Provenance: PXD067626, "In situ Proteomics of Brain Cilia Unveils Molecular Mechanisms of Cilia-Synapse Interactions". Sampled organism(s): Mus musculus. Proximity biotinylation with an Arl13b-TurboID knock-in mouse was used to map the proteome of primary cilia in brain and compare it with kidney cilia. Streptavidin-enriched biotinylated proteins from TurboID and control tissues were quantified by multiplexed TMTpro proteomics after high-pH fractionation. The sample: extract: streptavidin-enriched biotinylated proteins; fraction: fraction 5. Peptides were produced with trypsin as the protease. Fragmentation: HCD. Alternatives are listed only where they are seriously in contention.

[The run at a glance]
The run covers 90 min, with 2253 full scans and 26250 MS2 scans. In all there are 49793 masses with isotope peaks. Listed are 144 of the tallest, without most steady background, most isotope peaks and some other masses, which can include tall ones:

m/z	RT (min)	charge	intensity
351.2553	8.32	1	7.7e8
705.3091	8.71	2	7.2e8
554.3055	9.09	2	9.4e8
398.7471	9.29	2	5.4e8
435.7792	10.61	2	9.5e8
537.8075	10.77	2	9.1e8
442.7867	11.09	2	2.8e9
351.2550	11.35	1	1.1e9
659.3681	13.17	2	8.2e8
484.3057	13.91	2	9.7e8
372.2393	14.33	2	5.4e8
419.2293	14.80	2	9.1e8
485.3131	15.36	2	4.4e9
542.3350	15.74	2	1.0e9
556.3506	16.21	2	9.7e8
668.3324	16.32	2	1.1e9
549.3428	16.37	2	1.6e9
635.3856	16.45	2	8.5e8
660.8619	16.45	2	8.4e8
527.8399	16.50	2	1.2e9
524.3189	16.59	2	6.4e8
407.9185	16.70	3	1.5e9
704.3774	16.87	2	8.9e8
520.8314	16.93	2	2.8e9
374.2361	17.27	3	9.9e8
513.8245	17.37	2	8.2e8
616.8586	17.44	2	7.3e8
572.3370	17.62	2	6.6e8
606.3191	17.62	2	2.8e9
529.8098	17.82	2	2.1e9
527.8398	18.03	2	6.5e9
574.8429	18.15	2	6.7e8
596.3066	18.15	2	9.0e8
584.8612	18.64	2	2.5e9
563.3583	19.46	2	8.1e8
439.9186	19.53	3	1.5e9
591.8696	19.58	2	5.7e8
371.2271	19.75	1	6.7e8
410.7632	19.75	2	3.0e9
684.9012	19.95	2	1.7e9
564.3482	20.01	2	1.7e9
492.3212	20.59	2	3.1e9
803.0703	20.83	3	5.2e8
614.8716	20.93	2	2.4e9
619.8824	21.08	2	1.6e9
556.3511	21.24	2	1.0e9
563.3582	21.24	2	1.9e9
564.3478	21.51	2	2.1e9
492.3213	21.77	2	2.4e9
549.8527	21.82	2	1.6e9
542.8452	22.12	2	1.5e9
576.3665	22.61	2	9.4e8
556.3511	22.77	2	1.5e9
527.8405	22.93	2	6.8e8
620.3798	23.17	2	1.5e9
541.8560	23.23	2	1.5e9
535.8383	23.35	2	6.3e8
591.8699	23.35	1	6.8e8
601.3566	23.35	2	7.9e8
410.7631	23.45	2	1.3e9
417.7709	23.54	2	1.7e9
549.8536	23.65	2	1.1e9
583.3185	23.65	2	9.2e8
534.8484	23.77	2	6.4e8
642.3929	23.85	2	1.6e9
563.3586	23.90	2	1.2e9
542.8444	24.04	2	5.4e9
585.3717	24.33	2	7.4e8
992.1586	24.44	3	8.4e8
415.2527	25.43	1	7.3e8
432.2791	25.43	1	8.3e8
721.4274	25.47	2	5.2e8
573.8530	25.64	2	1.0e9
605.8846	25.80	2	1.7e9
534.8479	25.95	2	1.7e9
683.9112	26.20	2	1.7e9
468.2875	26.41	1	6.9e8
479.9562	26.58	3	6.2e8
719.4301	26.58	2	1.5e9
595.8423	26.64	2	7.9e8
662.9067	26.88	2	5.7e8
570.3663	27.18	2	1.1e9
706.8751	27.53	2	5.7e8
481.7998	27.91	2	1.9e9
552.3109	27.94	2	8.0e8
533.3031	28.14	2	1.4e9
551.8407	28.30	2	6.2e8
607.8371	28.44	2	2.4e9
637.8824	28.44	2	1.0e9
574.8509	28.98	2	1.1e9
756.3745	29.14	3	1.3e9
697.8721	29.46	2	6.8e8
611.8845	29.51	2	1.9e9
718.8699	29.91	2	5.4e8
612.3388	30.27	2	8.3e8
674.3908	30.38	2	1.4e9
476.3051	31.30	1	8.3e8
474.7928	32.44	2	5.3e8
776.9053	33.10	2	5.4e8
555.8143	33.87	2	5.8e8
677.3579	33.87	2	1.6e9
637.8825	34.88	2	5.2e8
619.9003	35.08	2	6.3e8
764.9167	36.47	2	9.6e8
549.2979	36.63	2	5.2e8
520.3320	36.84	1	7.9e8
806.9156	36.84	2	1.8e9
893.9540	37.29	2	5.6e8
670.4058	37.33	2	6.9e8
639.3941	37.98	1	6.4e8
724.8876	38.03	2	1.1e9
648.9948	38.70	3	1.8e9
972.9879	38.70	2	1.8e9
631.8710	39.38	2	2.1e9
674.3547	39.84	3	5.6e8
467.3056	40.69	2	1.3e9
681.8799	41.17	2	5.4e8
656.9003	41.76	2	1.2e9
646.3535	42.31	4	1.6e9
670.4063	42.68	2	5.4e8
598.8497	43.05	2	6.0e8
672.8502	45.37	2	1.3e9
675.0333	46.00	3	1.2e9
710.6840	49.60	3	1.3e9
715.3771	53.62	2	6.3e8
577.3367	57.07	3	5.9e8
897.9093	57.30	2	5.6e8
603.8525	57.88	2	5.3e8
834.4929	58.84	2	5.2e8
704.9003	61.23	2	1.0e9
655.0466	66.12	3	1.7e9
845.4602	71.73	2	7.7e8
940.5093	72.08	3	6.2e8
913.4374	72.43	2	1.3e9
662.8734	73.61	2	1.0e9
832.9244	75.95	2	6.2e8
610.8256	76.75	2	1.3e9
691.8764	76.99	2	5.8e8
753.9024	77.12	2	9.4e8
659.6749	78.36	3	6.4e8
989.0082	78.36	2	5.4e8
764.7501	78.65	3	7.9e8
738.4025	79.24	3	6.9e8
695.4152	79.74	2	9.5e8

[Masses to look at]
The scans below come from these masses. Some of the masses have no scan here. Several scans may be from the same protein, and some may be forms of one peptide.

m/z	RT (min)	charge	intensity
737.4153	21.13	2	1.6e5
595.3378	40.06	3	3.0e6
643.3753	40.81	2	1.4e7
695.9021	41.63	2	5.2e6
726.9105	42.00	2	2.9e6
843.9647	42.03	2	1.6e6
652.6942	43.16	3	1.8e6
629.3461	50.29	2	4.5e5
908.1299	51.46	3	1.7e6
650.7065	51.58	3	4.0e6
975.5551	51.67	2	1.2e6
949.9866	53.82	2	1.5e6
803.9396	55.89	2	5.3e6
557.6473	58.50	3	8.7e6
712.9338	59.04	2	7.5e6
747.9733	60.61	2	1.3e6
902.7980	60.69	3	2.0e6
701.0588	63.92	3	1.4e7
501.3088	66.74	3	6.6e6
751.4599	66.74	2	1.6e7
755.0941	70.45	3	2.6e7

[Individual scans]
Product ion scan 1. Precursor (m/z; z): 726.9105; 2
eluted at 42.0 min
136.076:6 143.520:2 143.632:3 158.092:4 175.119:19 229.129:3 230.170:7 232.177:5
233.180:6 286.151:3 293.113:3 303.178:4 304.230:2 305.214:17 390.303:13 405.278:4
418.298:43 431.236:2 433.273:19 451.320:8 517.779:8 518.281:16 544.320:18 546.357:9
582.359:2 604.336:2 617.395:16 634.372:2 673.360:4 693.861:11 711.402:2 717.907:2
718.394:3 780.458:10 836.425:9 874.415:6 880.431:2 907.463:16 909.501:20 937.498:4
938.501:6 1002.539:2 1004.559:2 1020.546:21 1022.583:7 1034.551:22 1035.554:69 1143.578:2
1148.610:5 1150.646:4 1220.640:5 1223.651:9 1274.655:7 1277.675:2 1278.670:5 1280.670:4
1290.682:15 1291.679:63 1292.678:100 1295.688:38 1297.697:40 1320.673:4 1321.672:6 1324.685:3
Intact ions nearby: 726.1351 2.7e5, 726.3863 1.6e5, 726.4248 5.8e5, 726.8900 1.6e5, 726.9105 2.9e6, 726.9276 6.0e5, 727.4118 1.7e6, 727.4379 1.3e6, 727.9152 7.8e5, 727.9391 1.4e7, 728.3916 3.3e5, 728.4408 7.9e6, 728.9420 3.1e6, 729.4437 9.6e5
Marked peaks: y1 (175.119); y3 (303.178); y4 (431.236); y5 (544.320); y6 (673.360); y7 (836.425); y8 (907.463); y9 (1020.546); b1 (433.273); b2 (546.357); b3 (617.395); b4 (780.458); b5 (909.501); b6 (1022.583); b7 (1150.646); y1-NH3 (158.092); y2-NH3 (229.129); y3-NH3 (286.151); y9-H2O (1002.539); a1 (405.278); prec-H2O^2 (717.907); prec-NH3^2 (718.394); immonium Y (136.076); intact tag (305.214)
ID: (tmtpro)-QLAYELQGAR
Confidence: 0.99
Other candidates: none found
Protein: Flotillin-2 (Flot2, Q60634)

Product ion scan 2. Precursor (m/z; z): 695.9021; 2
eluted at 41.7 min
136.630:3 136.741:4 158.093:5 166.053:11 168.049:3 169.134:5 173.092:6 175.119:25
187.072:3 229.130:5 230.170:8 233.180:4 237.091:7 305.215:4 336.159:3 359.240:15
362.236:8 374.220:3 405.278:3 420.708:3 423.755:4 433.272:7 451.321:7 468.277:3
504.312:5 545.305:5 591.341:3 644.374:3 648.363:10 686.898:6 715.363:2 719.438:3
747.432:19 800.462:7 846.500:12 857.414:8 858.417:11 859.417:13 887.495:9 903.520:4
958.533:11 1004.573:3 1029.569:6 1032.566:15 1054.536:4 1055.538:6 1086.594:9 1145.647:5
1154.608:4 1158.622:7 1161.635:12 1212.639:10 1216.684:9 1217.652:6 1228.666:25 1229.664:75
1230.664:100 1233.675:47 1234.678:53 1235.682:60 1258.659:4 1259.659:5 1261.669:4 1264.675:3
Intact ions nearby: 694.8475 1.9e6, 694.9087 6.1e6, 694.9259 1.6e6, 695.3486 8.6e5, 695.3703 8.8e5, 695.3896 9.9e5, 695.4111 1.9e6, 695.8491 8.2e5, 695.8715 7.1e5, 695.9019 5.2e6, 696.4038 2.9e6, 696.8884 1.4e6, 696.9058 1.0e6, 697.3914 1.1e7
Marked peaks: y1 (175.119); y3 (359.240); y5 (545.305); y6 (644.374); y8 (800.462); y9 (887.495); y10 (958.533); y11 (1029.569); b1 (362.236); b2 (433.272); b3 (504.312); b4 (591.341); b5 (648.363); b6 (747.432); b7 (846.500); b8 (903.520); b9 (1032.566); b10 (1145.647); b11 (1216.684); y1-NH3 (158.093); y2-NH3 (229.130); a2 (405.278); a6 (719.438); a9 (1004.573); prec-H2O^2 (686.898); intact tag (305.215)
ID: (tmtpro)-GAASGVVGELAR
Confidence: 0.99
Other candidates: none found
Protein: Syntaxin-binding protein 5 (Stxbp5, Q8K400)

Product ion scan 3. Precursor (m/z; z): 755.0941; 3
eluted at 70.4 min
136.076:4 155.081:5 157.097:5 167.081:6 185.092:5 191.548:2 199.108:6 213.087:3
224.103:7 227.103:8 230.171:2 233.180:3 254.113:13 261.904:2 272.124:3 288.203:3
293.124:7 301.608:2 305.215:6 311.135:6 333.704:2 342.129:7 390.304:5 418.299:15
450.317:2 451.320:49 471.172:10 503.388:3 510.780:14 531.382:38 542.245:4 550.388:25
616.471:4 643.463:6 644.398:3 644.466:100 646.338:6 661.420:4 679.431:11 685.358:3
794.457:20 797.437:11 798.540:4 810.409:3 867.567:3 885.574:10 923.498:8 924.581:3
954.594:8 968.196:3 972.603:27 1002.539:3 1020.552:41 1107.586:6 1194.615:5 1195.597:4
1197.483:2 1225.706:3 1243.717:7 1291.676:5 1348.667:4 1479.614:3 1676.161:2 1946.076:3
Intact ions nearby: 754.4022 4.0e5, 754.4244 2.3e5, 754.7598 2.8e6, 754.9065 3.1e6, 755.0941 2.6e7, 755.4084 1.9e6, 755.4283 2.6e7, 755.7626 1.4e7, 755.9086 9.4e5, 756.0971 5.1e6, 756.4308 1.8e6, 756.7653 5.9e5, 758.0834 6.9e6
Marked peaks: y1 (451.320); y2 (550.388); y3 (679.431); y4 (794.457); y5 (923.498); y6 (1020.552); y6^2 (510.780); y7 (1107.586); y8 (1194.615); y9 (1291.676); y9^2 (646.338); y13^2 (810.409); b1 (418.299); b2 (531.382); b3 (644.466); b5 (798.540); b6 (885.574); b7 (972.603); b10 (1243.717); y3-H2O (661.420); y6-H2O (1002.539); b6-H2O (867.567); b7-H2O (954.594); b10-H2O (1225.706); a1 (390.304); a2 (503.388); a3 (616.471); internal PG (155.081); internal SP-CO (157.097); internal SP-H2O (167.081); internal SP (185.092); internal PE-CO (199.108); internal PE (227.103); internal SSP-H2O (254.113); internal SSP (272.124); internal PED (342.129); internal PEDE (471.172); intact tag (305.215)
ID: (tmtpro)-LLLPGSSPSSPEDEVK(tmtpro)
Confidence: 0.99
Other candidates: none found
Protein: Protein furry homolog (Fry, E9Q8I9)

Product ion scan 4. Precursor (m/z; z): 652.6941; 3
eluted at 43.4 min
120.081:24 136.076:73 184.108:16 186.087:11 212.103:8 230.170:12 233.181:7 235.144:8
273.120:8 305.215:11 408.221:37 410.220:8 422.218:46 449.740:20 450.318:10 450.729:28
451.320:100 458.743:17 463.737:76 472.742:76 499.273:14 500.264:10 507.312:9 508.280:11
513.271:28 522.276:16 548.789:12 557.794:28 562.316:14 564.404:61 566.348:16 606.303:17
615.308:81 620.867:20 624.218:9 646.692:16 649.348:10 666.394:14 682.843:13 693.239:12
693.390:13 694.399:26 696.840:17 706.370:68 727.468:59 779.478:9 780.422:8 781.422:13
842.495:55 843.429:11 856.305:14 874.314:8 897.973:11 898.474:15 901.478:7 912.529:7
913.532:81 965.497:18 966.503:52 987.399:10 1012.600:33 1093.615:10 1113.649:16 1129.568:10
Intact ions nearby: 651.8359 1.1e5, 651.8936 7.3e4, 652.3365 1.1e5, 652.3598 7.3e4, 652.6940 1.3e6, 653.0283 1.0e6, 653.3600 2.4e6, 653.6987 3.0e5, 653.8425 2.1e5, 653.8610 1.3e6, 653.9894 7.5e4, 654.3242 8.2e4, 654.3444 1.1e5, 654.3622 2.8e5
Marked peaks: y1 (451.320); y2 (564.404); y3 (727.468); y4 (842.495); y5 (913.532); y6 (1012.600); y7 (1113.649); b3 (562.316); b4 (649.348); b5 (706.370); b6 (843.429); b6^2 (422.218); b7^2 (472.742); b8^2 (522.276); b9^2 (557.794); b10^2 (615.308); b11^2 (696.840); b7-H2O^2 (463.737); b8-H2O^2 (513.271); b9-H2O^2 (548.789); b10-H2O^2 (606.303); prec-H2O^3 (646.692); immonium Y (136.076); intact tag (305.215)
ID: (tmtpro)-AGESGHTVADYLK(tmtpro)
Confidence: 0.99
Other candidates: none found
Protein: Dual specificity tyrosine-phosphorylation-regulated kinase 1A (Dyrk1a, Q61214)

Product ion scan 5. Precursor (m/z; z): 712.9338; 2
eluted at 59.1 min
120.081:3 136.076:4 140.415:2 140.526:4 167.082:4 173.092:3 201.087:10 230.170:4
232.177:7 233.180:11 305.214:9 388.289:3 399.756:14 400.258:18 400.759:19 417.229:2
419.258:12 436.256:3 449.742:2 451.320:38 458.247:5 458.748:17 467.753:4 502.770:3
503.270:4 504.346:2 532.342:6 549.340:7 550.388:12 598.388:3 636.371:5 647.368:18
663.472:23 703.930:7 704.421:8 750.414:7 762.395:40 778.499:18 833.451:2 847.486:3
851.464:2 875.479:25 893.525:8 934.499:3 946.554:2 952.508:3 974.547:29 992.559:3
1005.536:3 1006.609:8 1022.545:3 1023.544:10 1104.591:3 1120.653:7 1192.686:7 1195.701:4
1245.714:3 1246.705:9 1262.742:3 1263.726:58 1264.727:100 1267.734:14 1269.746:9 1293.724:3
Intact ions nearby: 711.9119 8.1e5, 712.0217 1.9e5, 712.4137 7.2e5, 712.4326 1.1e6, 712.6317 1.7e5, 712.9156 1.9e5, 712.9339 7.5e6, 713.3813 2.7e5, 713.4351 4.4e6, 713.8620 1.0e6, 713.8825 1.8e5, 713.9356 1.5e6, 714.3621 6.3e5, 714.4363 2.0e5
Marked peaks: y1 (451.320); y2 (550.388); y3 (663.472); y4 (778.499); y5 (893.525); y6 (1006.609); b1 (419.258); b2 (532.342); b3 (647.368); b4 (762.395); b5 (875.479); b6 (974.547); a2 (504.346); a5 (847.486); a6 (946.554); prec-H2O^2 (703.930); prec-NH3^2 (704.421); intact tag (305.214)
ID: (tmtpro)-NIDDLVK(tmtpro)
Confidence: 0.50
Other candidates: (tmtpro)-NLDDLVK(tmtpro) (confidence 0.50)
Mass alone cannot separate the I and L versions.
Protein: Mitochondrial proton/calcium exchanger protein (Letm1, Q9Z2I0) (or a close relative)

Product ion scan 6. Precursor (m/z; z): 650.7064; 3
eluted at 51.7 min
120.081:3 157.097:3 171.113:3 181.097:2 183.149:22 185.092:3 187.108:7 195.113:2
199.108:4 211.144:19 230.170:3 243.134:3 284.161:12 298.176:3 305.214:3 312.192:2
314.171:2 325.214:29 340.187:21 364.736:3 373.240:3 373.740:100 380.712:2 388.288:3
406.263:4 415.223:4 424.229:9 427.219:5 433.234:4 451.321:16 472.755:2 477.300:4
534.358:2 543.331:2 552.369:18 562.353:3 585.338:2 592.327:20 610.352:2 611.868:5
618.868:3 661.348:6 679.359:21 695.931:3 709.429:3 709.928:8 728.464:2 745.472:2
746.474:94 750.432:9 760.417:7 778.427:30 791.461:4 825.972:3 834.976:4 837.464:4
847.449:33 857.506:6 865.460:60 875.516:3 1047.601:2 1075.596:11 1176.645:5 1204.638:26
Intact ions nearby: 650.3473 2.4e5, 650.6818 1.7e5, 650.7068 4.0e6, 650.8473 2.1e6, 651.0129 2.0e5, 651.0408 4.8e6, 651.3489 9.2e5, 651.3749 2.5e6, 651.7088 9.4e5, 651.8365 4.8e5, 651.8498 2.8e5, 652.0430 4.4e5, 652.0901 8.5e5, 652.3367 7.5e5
Marked peaks: y1 (451.321); y2 (552.369); y3^2 (325.214); y4 (746.474); y4^2 (373.740); y5 (875.516); y7^2 (543.331); b1 (406.263); b2 (477.300); b3 (592.327); b4 (679.359); b5 (778.427); b6 (865.460); b8 (1075.596); b9 (1204.638); y2-H2O (534.358); y4-H2O (728.464); y4-H2O^2 (364.736); y5-H2O (857.506); b4-H2O (661.348); b5-H2O (760.417); b6-H2O (847.449); a5 (750.432); a6 (837.464); a8 (1047.601); a9 (1176.645); internal SP-CO (157.097); internal PT-CO (171.113); internal PT-H2O (181.097); internal PL-CO (183.149); internal SP (185.092); internal SV (187.108); internal PP (195.113); internal PT (199.108); internal PL (211.144); internal LE (243.134); internal VSP (284.161); internal SPL (298.176); internal PLE (340.187); internal SPLE (427.219); intact tag (305.214)
ID: (tmtpro)-TADSVSPLEPPTK(tmtpro)
Confidence: 0.99
Other candidates: none found
Protein: Synergin gamma (Synrg, Q5SV85)

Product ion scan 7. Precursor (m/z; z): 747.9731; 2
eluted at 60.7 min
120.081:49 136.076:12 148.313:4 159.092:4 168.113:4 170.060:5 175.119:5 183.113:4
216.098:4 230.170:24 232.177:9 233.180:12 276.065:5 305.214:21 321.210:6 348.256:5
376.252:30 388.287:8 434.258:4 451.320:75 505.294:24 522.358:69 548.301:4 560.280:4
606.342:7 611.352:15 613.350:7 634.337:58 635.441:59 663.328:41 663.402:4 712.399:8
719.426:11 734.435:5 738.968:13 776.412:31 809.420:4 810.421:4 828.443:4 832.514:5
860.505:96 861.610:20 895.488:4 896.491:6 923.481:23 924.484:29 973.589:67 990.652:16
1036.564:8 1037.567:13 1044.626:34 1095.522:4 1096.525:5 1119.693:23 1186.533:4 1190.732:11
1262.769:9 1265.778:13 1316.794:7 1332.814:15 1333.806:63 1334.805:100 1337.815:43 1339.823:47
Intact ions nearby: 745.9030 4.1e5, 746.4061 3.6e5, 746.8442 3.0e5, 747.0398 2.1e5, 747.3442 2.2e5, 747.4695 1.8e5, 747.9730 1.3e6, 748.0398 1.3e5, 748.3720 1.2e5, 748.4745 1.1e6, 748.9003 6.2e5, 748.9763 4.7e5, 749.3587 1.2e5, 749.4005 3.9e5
Marked peaks: y1 (451.320); y2 (522.358); y3 (635.441); y5 (861.610); y6 (990.652); y7 (1119.693); b1 (376.252); b2 (505.294); b3 (634.337); b5 (860.505); b6 (973.589); b7 (1044.626); a1 (348.256); a3 (606.342); a5 (832.514); prec-H2O^2 (738.968); intact tag (305.214)
ID: (tmtpro)-AEEIIIAK(tmtpro)
Confidence: 0.75
Other candidates: none found
Protein: Tubulin-specific chaperone E (Tbce, Q8CIV8), if the peptide is right

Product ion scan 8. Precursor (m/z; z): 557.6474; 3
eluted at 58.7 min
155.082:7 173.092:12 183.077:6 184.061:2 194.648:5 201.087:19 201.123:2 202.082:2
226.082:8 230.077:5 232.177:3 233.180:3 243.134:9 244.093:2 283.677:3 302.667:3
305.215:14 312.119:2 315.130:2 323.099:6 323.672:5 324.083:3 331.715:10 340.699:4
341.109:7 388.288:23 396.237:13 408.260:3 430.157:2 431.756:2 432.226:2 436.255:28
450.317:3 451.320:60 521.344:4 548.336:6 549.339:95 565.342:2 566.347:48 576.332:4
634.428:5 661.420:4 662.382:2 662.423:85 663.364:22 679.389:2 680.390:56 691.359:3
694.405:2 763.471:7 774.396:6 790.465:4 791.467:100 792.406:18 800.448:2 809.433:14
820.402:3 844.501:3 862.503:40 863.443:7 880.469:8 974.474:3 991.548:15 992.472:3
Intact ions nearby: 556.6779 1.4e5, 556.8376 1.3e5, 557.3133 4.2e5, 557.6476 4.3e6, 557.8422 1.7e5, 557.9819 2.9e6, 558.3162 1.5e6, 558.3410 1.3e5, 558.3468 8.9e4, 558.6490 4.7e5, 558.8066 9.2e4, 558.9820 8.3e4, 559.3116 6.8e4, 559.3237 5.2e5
Marked peaks: y1 (451.320); y2 (566.347); y2^2 (283.677); y3 (680.390); y3^2 (340.699); y4 (809.433); y5 (880.469); b1 (436.255); b2 (549.339); b3 (662.423); b4 (791.467); b5 (862.503); b6 (991.548); y2-H2O (548.336); y3-H2O (662.382); y3-NH3 (663.364); y4-NH3 (792.406); y5-NH3 (863.443); y5-NH3^2 (432.226); b5-H2O (844.501); a1 (408.260); a2 (521.344); a3 (634.428); a4 (763.471); internal EA-CO (173.092); internal EA-H2O (183.077); internal EA (201.087); internal ND-CO (202.082); internal EN-H2O (226.082); internal ND (230.077); internal LE (243.134); internal EN (244.093); internal AEN (315.130); internal AEND (430.157); intact tag (305.215)
ID: (tmtpro)-MLLEAENDK(tmtpro)
Confidence: 0.99
Other candidates: none found
Protein: Protein furry homolog (Fry, E9Q8I9)

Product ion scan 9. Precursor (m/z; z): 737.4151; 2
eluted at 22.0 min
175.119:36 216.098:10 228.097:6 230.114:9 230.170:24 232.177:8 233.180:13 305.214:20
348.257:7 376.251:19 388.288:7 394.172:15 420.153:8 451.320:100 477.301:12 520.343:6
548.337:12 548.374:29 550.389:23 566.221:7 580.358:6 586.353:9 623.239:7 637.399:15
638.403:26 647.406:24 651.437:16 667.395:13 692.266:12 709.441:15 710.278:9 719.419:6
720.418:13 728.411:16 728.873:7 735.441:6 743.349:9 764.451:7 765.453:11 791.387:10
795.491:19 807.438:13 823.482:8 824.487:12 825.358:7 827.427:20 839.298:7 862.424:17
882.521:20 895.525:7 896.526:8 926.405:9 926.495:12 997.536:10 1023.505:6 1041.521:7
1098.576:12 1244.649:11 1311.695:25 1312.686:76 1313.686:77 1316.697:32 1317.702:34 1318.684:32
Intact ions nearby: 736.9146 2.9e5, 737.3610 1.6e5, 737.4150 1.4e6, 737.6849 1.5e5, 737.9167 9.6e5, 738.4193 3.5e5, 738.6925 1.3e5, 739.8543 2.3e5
Marked peaks: y1 (451.320); y2 (580.358); y3 (667.395); y4 (827.427); y5 (926.495); y6 (997.536); y7 (1098.576); b1 (376.251); b2 (477.301); b3 (548.337); b4 (647.406); b5 (807.438); b7 (1023.505); a1 (348.257); a3 (520.343); prec-H2O^2 (728.411); intact tag (305.214)
ID: (tmtpro)-ATAVC(cam)SEK(tmtpro)
Confidence: 0.99
Other candidates: none found
Protein: Synergin gamma (Synrg, Q5SV85)

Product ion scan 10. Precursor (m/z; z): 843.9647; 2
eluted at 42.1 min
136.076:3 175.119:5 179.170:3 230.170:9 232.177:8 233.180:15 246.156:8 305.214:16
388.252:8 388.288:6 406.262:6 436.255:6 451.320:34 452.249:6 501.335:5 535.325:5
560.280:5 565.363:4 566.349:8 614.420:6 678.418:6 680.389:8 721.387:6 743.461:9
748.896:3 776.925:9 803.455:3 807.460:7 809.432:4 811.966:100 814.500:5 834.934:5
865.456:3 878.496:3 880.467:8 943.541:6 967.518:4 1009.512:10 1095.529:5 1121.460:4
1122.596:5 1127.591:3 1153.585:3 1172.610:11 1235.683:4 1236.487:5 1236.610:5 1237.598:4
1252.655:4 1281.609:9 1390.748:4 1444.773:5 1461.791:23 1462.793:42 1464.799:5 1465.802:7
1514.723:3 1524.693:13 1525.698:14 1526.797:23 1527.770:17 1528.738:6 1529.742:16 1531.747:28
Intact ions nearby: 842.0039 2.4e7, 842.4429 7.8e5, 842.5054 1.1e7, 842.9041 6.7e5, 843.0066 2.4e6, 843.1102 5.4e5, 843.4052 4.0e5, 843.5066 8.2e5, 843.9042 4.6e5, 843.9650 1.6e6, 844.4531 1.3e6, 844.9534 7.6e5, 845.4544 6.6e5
Relative to scan 8, the neutral mass is about 15.99 Da heavier. The peaks in common include scan 8's y1, y2, y3, y4 and y5. Moved by the same mass: scan 8's b1 to 452.249, b3 to 678.418, b4 to 807.460, b5 to 878.496.
Marked peaks: y1 (451.320); y2 (566.349); y3 (680.389); y4 (809.432); y5 (880.467); y6 (1009.512); y7 (1122.596); y8 (1235.683); b1 (452.249); b3 (678.418); b4 (807.460); b5 (878.496); b8 (1236.610); b2-CH4SO (501.335); b3-CH4SO (614.420); b4-CH4SO (743.461); b5-CH4SO (814.500); b6-CH4SO (943.541); b8-CH4SO (1172.610); prec-CH4SO^2 (811.966); intact tag (305.214)
ID: (tmtpro)-M(ox)LLEAENDK(tmtpro)
Confidence: 0.99
Other candidates: none found
Protein: Protein furry homolog (Fry, E9Q8I9)

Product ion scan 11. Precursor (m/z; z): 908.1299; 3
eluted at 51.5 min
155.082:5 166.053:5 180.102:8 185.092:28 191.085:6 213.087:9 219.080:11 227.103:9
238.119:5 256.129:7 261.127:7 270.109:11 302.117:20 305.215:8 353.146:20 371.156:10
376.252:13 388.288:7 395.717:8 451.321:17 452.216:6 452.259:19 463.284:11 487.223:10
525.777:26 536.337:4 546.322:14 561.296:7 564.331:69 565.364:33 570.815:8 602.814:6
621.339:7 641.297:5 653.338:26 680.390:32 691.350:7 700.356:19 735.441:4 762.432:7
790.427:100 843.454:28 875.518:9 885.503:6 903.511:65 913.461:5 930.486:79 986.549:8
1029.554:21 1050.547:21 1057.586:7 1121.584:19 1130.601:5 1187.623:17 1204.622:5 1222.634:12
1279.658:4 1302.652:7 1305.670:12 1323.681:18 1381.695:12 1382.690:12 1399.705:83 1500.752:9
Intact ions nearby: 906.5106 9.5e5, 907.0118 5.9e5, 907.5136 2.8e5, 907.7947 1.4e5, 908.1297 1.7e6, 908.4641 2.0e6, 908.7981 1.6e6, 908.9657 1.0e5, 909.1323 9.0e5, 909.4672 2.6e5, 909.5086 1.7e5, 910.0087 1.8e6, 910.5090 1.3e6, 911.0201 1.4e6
Marked peaks: y1 (451.321); y2 (565.364); y3 (680.390); y4 (843.454); y5 (930.486); y6 (1029.554); y7 (1130.601); y8 (1187.623); y9 (1302.652); y10 (1399.705); y10^2 (700.356); y11 (1500.752); b1 (376.252); b2 (463.284); b3 (564.331); b5 (790.427); b6 (903.511); b7 (1050.547); b8 (1121.584); b9 (1222.634); b10 (1323.681); y5-NH3 (913.461); y10-H2O (1381.695); y10-H2O^2 (691.350); b3-H2O (546.322); b6-H2O (885.503); b7-CH4SO (986.549); b8-CH4SO (1057.586); b9-H2O (1204.622); b10-H2O (1305.670); a3 (536.337); a5 (762.432); a6 (875.518); internal PD-CO (185.092); internal M(ox)A-CO (191.085); internal PD (213.087); internal M(ox)A (219.080); internal PE (227.103); internal IM(ox) (261.127); internal PDG (270.109); internal TPDG (371.156); internal PEIM(ox) (487.223); intact tag (305.215); y10-H2O iso1 (1382.690)
ID: (tmtpro)-ASTPEIM(ox)ATTPDGTVSYDNK(tmtpro)
Confidence: 0.99
Other candidates: none found
Protein: Protein furry homolog (Fry, E9Q8I9)

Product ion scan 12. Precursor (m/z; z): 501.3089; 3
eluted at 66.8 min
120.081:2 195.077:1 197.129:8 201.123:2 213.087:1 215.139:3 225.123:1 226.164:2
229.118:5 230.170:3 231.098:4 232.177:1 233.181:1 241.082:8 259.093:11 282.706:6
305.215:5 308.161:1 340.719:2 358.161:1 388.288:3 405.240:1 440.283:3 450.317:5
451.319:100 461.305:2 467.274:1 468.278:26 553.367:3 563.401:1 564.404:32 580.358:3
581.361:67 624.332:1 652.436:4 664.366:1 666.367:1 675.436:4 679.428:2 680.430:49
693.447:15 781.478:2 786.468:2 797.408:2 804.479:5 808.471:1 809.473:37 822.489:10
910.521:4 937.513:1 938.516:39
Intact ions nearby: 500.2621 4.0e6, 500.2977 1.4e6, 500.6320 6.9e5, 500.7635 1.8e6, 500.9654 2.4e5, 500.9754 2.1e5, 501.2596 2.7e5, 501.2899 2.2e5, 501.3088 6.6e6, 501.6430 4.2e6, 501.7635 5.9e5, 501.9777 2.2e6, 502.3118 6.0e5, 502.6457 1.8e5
Marked peaks: y1 (451.319); y1^2 (226.164); y2 (564.404); y2^2 (282.706); y3 (693.447); y4 (822.489); b1 (468.278); b2 (581.361); b3 (680.430); b4 (809.473); b5 (938.516); y3-H2O (675.436); y4-H2O (804.479); a1 (440.283); a2 (553.367); a3 (652.436); a4 (781.478); a5 (910.521); internal VE-CO (201.123); internal VE (229.118); internal EE-CO (231.098); internal EE-H2O (241.082); internal EE (259.093); internal VEE (358.161); intact tag (305.215)
ID: (tmtpro)-YLVEEIK(tmtpro)
Confidence: 0.99
Other candidates: none found
Protein: Cysteine sulfinic acid decarboxylase (Csad, Q9DBE0)

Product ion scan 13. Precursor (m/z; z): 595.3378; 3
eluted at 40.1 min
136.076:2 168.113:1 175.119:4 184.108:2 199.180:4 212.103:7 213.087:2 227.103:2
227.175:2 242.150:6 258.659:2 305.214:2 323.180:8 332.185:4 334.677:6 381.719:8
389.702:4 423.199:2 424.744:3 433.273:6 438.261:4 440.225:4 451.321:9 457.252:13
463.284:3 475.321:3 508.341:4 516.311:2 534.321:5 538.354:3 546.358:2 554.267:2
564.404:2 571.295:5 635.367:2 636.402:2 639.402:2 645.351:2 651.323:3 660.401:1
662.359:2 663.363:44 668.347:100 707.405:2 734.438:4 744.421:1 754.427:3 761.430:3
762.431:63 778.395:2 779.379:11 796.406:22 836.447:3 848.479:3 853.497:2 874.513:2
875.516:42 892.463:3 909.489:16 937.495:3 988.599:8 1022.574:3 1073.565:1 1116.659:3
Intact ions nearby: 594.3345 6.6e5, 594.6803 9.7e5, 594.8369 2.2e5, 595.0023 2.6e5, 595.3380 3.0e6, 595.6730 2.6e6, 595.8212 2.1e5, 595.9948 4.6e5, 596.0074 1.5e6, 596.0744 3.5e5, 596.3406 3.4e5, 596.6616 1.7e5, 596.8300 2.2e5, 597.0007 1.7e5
Marked peaks: y1 (175.119); y4 (457.252); y5 (571.295); y6 (668.347); y6^2 (334.677); y7 (796.406); y8 (909.489); y9 (1022.574); b1 (433.273); b2 (534.321); b3 (663.363); b4 (762.431); b5 (875.516); b6 (988.599); b7 (1116.659); y4-NH3 (440.225); y5-NH3 (554.267); y6-NH3 (651.323); y7-NH3 (779.379); y8-NH3 (892.463); b2-H2O (516.311); b3-H2O (645.351); b4-H2O (744.421); a3 (635.367); a4 (734.438); internal PN-CO (184.108); internal LL-CO (199.180); internal PN (212.103); internal LL (227.175); internal LQ (242.150); internal PNPN (423.199); intact tag (305.214)
ID: (tmtpro)-QTEVLLQPNPNAR
Confidence: 0.99
Other candidates: none found
Protein: Endophilin-B1 (Sh3glb1, Q9JK48)

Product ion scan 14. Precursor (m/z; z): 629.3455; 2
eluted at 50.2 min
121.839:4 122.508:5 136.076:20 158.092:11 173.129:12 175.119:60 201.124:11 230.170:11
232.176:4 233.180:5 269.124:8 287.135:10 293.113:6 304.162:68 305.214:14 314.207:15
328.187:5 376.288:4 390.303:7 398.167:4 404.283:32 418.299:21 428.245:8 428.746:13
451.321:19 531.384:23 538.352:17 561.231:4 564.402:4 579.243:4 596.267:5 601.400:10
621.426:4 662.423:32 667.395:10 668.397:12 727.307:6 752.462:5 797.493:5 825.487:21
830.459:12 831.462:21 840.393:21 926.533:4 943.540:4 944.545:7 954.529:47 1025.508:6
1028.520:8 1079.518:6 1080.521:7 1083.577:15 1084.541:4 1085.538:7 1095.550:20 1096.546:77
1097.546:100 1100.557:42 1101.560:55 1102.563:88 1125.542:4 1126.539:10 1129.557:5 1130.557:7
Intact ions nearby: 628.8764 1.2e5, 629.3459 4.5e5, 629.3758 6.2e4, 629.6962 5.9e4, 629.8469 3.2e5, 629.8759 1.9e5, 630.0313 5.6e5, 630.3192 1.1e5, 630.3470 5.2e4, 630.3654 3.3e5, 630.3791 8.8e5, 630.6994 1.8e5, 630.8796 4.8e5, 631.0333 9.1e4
Marked peaks: y1 (175.119); y2 (304.162); y4 (596.267); y5 (727.307); y6 (840.393); b1 (418.299); b2 (531.384); b3 (662.423); b4 (825.487); b5 (954.529); b6 (1083.577); y1-NH3 (158.092); y2-NH3 (287.135); y4-NH3 (579.243); a1 (390.303); a4 (797.493); a5 (926.533); immonium Y (136.076); intact tag (305.214)
ID: (tmtpro)-ILMYEER
Confidence: 0.99
Other candidates: none found
Protein: Dual specificity mitogen-activated protein kinase kinase 4 (Map2k4, P47809)

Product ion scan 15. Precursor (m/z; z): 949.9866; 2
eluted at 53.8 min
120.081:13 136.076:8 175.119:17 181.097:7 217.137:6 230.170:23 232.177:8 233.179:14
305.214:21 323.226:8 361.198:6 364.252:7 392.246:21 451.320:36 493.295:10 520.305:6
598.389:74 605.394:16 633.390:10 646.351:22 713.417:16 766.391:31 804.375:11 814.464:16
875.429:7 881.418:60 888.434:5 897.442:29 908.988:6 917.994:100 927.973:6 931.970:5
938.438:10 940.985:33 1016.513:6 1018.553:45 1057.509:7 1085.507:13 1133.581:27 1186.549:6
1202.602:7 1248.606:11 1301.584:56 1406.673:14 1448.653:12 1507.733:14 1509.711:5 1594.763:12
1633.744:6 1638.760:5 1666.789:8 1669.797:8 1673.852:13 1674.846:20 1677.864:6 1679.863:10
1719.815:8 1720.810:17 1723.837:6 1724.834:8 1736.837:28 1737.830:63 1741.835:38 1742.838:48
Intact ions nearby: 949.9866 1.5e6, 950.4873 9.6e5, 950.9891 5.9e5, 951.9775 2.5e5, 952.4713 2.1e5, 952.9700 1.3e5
Marked peaks: y1 (451.320); y2 (598.389); y3 (713.417); y4 (814.464); y6 (1018.553); y7 (1133.581); y8 (1248.606); y10 (1406.673); y11 (1507.733); b1 (392.246); b2 (493.295); b5 (766.391); b6 (881.418); b7 (938.438); b8 (1085.507); b9 (1186.549); b10 (1301.584); b11 (1448.653); a1 (364.252); a8 (1057.509); prec-H2O^2 (940.985); immonium F (120.081); intact tag (305.214)
ID: (tmtpro)-STGTDDGFTDFK(tmtpro)
Confidence: 0.99
Other candidates: none found
Protein: Synergin gamma (Synrg, Q5SV85)

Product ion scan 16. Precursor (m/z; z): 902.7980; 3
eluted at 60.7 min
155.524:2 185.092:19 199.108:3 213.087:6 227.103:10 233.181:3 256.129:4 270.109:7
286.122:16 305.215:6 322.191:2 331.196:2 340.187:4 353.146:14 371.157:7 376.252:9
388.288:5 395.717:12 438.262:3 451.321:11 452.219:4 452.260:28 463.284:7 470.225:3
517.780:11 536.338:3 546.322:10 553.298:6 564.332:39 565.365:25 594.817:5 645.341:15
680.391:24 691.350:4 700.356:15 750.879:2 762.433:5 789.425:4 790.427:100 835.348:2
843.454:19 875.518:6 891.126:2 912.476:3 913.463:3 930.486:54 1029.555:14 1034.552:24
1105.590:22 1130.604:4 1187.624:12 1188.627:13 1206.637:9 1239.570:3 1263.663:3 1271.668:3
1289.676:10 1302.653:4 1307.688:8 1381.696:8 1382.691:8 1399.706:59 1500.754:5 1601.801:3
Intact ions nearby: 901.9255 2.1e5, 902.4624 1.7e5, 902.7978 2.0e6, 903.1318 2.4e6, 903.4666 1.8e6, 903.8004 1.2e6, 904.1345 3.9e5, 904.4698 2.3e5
Compared with scan 11, this peptide measures about 16.00 Da lighter. The peaks in common include scan 11's y5, y6, y7, y8, y9, y10, y10^2 and y11. Shifted by that mass: that scan's b7 to 1034.552, b8 to 1105.590, b9 to 1206.637, b10 to 1307.688.
Marked peaks: y1 (451.321); y2 (565.365); y3 (680.391); y4 (843.454); y5 (930.486); y6 (1029.555); y7 (1130.604); y8 (1187.624); y9 (1302.653); y10 (1399.706); y10^2 (700.356); y11 (1500.754); y11^2 (750.879); y12 (1601.801); b1 (376.252); b2 (463.284); b3 (564.332); b5 (790.427); b7 (1034.552); b8 (1105.590); b9 (1206.637); b10 (1307.688); y5-H2O (912.476); y5-NH3 (913.463); y10-H2O (1381.696); y10-H2O^2 (691.350); b3-H2O (546.322); b9-H2O (1188.627); b10-H2O (1289.676); a3 (536.338); a5 (762.433); internal PD-CO (185.092); internal TP (199.108); internal PD (213.087); internal PE (227.103); internal PDG (270.109); internal PEI (340.187); internal TPDG (371.157); internal PDGTV (470.225); intact tag (305.215); y10-H2O iso1 (1382.691)
ID: (tmtpro)-ASTPEIMATTPDGTVSYDNK(tmtpro)
Confidence: 0.99
Other candidates: none found
Protein: Protein furry homolog (Fry, E9Q8I9)

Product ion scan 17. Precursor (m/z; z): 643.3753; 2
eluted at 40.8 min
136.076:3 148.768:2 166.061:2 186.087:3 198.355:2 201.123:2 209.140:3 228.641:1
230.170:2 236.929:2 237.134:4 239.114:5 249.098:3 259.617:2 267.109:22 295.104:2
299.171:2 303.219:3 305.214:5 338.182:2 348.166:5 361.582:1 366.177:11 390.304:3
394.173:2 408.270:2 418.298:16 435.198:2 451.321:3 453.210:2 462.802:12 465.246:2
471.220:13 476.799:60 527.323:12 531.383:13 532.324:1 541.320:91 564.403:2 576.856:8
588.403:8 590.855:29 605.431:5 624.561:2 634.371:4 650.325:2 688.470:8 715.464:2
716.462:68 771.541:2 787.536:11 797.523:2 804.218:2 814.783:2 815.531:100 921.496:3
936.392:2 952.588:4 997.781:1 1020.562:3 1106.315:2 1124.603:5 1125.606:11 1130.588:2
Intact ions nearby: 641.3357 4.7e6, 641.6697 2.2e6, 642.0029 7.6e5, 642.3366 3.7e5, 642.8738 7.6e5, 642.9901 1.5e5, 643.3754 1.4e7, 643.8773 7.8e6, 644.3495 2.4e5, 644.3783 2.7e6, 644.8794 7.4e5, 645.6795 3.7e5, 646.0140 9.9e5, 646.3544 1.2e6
Marked peaks: y4 (471.220); b1 (418.298); b2 (531.383); b3 (588.403); b4 (716.462); b5 (815.531); b6 (952.588); b6^2 (476.799); b7^2 (541.320); b8^2 (590.855); y4-H2O (453.210); b5-H2O (797.523); a1 (390.304); a4 (688.470); a5 (787.536); prec-H2O^2 (634.371); internal GQ (186.087); internal VH-CO (209.140); internal VH (237.134); internal HE-CO (239.114); internal HE-H2O (249.098); internal HE (267.109); internal IGQ (299.171); internal VHE-H2O (348.166); internal VHE (366.177); internal VHEV (465.246); intact tag (305.214)
ID: (tmtpro)-LIGQVHEVS
Confidence: 0.99
Other candidates: none found
Protein: Protein furry homolog (Fry, E9Q8I9)

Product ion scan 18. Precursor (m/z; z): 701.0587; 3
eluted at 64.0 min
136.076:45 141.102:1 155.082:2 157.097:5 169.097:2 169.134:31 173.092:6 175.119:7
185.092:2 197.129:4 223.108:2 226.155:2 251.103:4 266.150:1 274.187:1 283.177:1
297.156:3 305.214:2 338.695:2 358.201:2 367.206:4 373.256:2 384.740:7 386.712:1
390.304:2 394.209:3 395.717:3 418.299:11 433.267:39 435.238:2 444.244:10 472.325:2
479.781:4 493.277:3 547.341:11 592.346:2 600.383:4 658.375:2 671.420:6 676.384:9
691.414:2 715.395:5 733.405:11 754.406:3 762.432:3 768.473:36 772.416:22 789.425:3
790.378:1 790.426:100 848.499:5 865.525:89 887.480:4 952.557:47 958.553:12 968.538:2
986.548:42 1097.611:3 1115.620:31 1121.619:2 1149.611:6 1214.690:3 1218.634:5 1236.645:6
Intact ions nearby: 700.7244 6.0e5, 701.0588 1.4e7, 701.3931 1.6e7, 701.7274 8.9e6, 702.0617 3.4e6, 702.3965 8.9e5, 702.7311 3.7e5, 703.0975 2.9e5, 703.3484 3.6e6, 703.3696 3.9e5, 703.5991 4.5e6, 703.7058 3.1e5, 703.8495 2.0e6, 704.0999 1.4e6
Marked peaks: y1 (175.119); y2 (274.187); y3 (373.256); y4 (472.325); y5 (600.383); y6 (671.420); y7 (768.473); y7^2 (384.740); y8 (865.525); y8^2 (433.267); y9 (952.557); y10 (1115.620); y11 (1214.690); b1 (418.299); b2 (547.341); b3 (676.384); b4 (733.405); b5 (790.426); b6 (887.480); b7 (986.548); b8 (1149.611); b9 (1236.645); y8-NH3 (848.499); y10-H2O (1097.611); b3-H2O (658.375); b4-H2O (715.395); b5-H2O (772.416); b7-H2O (968.538); b9-H2O (1218.634); a1 (390.304); a5 (762.432); a7 (958.553); a8 (1121.619); internal PA-CO (141.102); internal GP (155.082); internal SP-CO (157.097); internal PA (169.097); internal PV-CO (169.134); internal SP (185.092); internal PV (197.129); internal YS-CO (223.108); internal YS (251.103); internal PPA (266.150); internal PAQ (297.156); internal PPAQ (394.209); internal PPAQV (493.277); internal PPAQVV (592.346); immonium Y (136.076); intact tag (305.214)
ID: (tmtpro)-LEEGGPVYSPPAQVVVR
Confidence: 0.99
Other candidates: none found
Protein: Mitochondrial proton/calcium exchanger protein (Letm1, Q9Z2I0)

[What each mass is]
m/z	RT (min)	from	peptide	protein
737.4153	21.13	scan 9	(tmtpro)-ATAVC(cam)SEK(tmtpro)	Synrg
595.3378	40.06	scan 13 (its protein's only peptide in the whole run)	(tmtpro)-QTEVLLQPNPNAR	Sh3glb1 (rests on one peptide)
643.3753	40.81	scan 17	(tmtpro)-LIGQVHEVS	Fry
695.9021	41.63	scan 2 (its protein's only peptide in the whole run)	(tmtpro)-GAASGVVGELAR	Stxbp5 (rests on one peptide)
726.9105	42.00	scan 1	(tmtpro)-QLAYELQGAR	Flot2
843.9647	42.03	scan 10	(tmtpro)-M(ox)LLEAENDK(tmtpro)	Fry
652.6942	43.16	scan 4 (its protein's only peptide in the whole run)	(tmtpro)-AGESGHTVADYLK(tmtpro)	Dyrk1a (rests on one peptide)
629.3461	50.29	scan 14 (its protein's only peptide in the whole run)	(tmtpro)-ILMYEER	Map2k4 (rests on one peptide)
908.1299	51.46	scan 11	(tmtpro)-ASTPEIM(ox)ATTPDGTVSYDNK(tmtpro)	Fry
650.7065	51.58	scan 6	(tmtpro)-TADSVSPLEPPTK(tmtpro)	Synrg
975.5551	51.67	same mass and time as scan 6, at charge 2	(tmtpro)-TADSVSPLEPPTK(tmtpro)	Synrg
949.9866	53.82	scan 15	(tmtpro)-STGTDDGFTDFK(tmtpro)	Synrg
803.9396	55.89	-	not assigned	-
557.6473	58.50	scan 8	(tmtpro)-MLLEAENDK(tmtpro)	Fry
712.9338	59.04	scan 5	(tmtpro)-NIDDLVK(tmtpro) (I or L uncertain)	Letm1 (or a close relative)
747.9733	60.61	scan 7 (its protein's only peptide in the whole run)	(tmtpro)-AEEIIIAK(tmtpro) (uncertain)	Tbce, if the peptide is right (rests on one peptide)
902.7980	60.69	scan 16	(tmtpro)-ASTPEIMATTPDGTVSYDNK(tmtpro)	Fry
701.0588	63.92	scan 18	(tmtpro)-LEEGGPVYSPPAQVVVR	Letm1
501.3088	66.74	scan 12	(tmtpro)-YLVEEIK(tmtpro)	Csad
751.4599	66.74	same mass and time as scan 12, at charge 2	(tmtpro)-YLVEEIK(tmtpro)	Csad
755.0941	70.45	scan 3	(tmtpro)-LLLPGSSPSSPEDEVK(tmtpro)	Fry

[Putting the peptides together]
- Scans 3, 8, 10, 11, 16 and 17: 4 peptides of Protein furry homolog (Fry, E9Q8I9). These scans cover residues 938-957, 1074-1082, 1374-1389 and 2855-2863 of its 3020 residues.
- Scans 5 and 18: 2 peptides of Mitochondrial proton/calcium exchanger protein (Letm1, Q9Z2I0). These scans cover residues 133-149 and 683-689 of its 738 residues. 1 of the peptides could also come from a close relative.
- Scans 6, 9 and 15: 3 peptides of Synergin gamma (Synrg, Q5SV85). These scans cover residues 559-583 and 1182-1189 of its 1306 residues.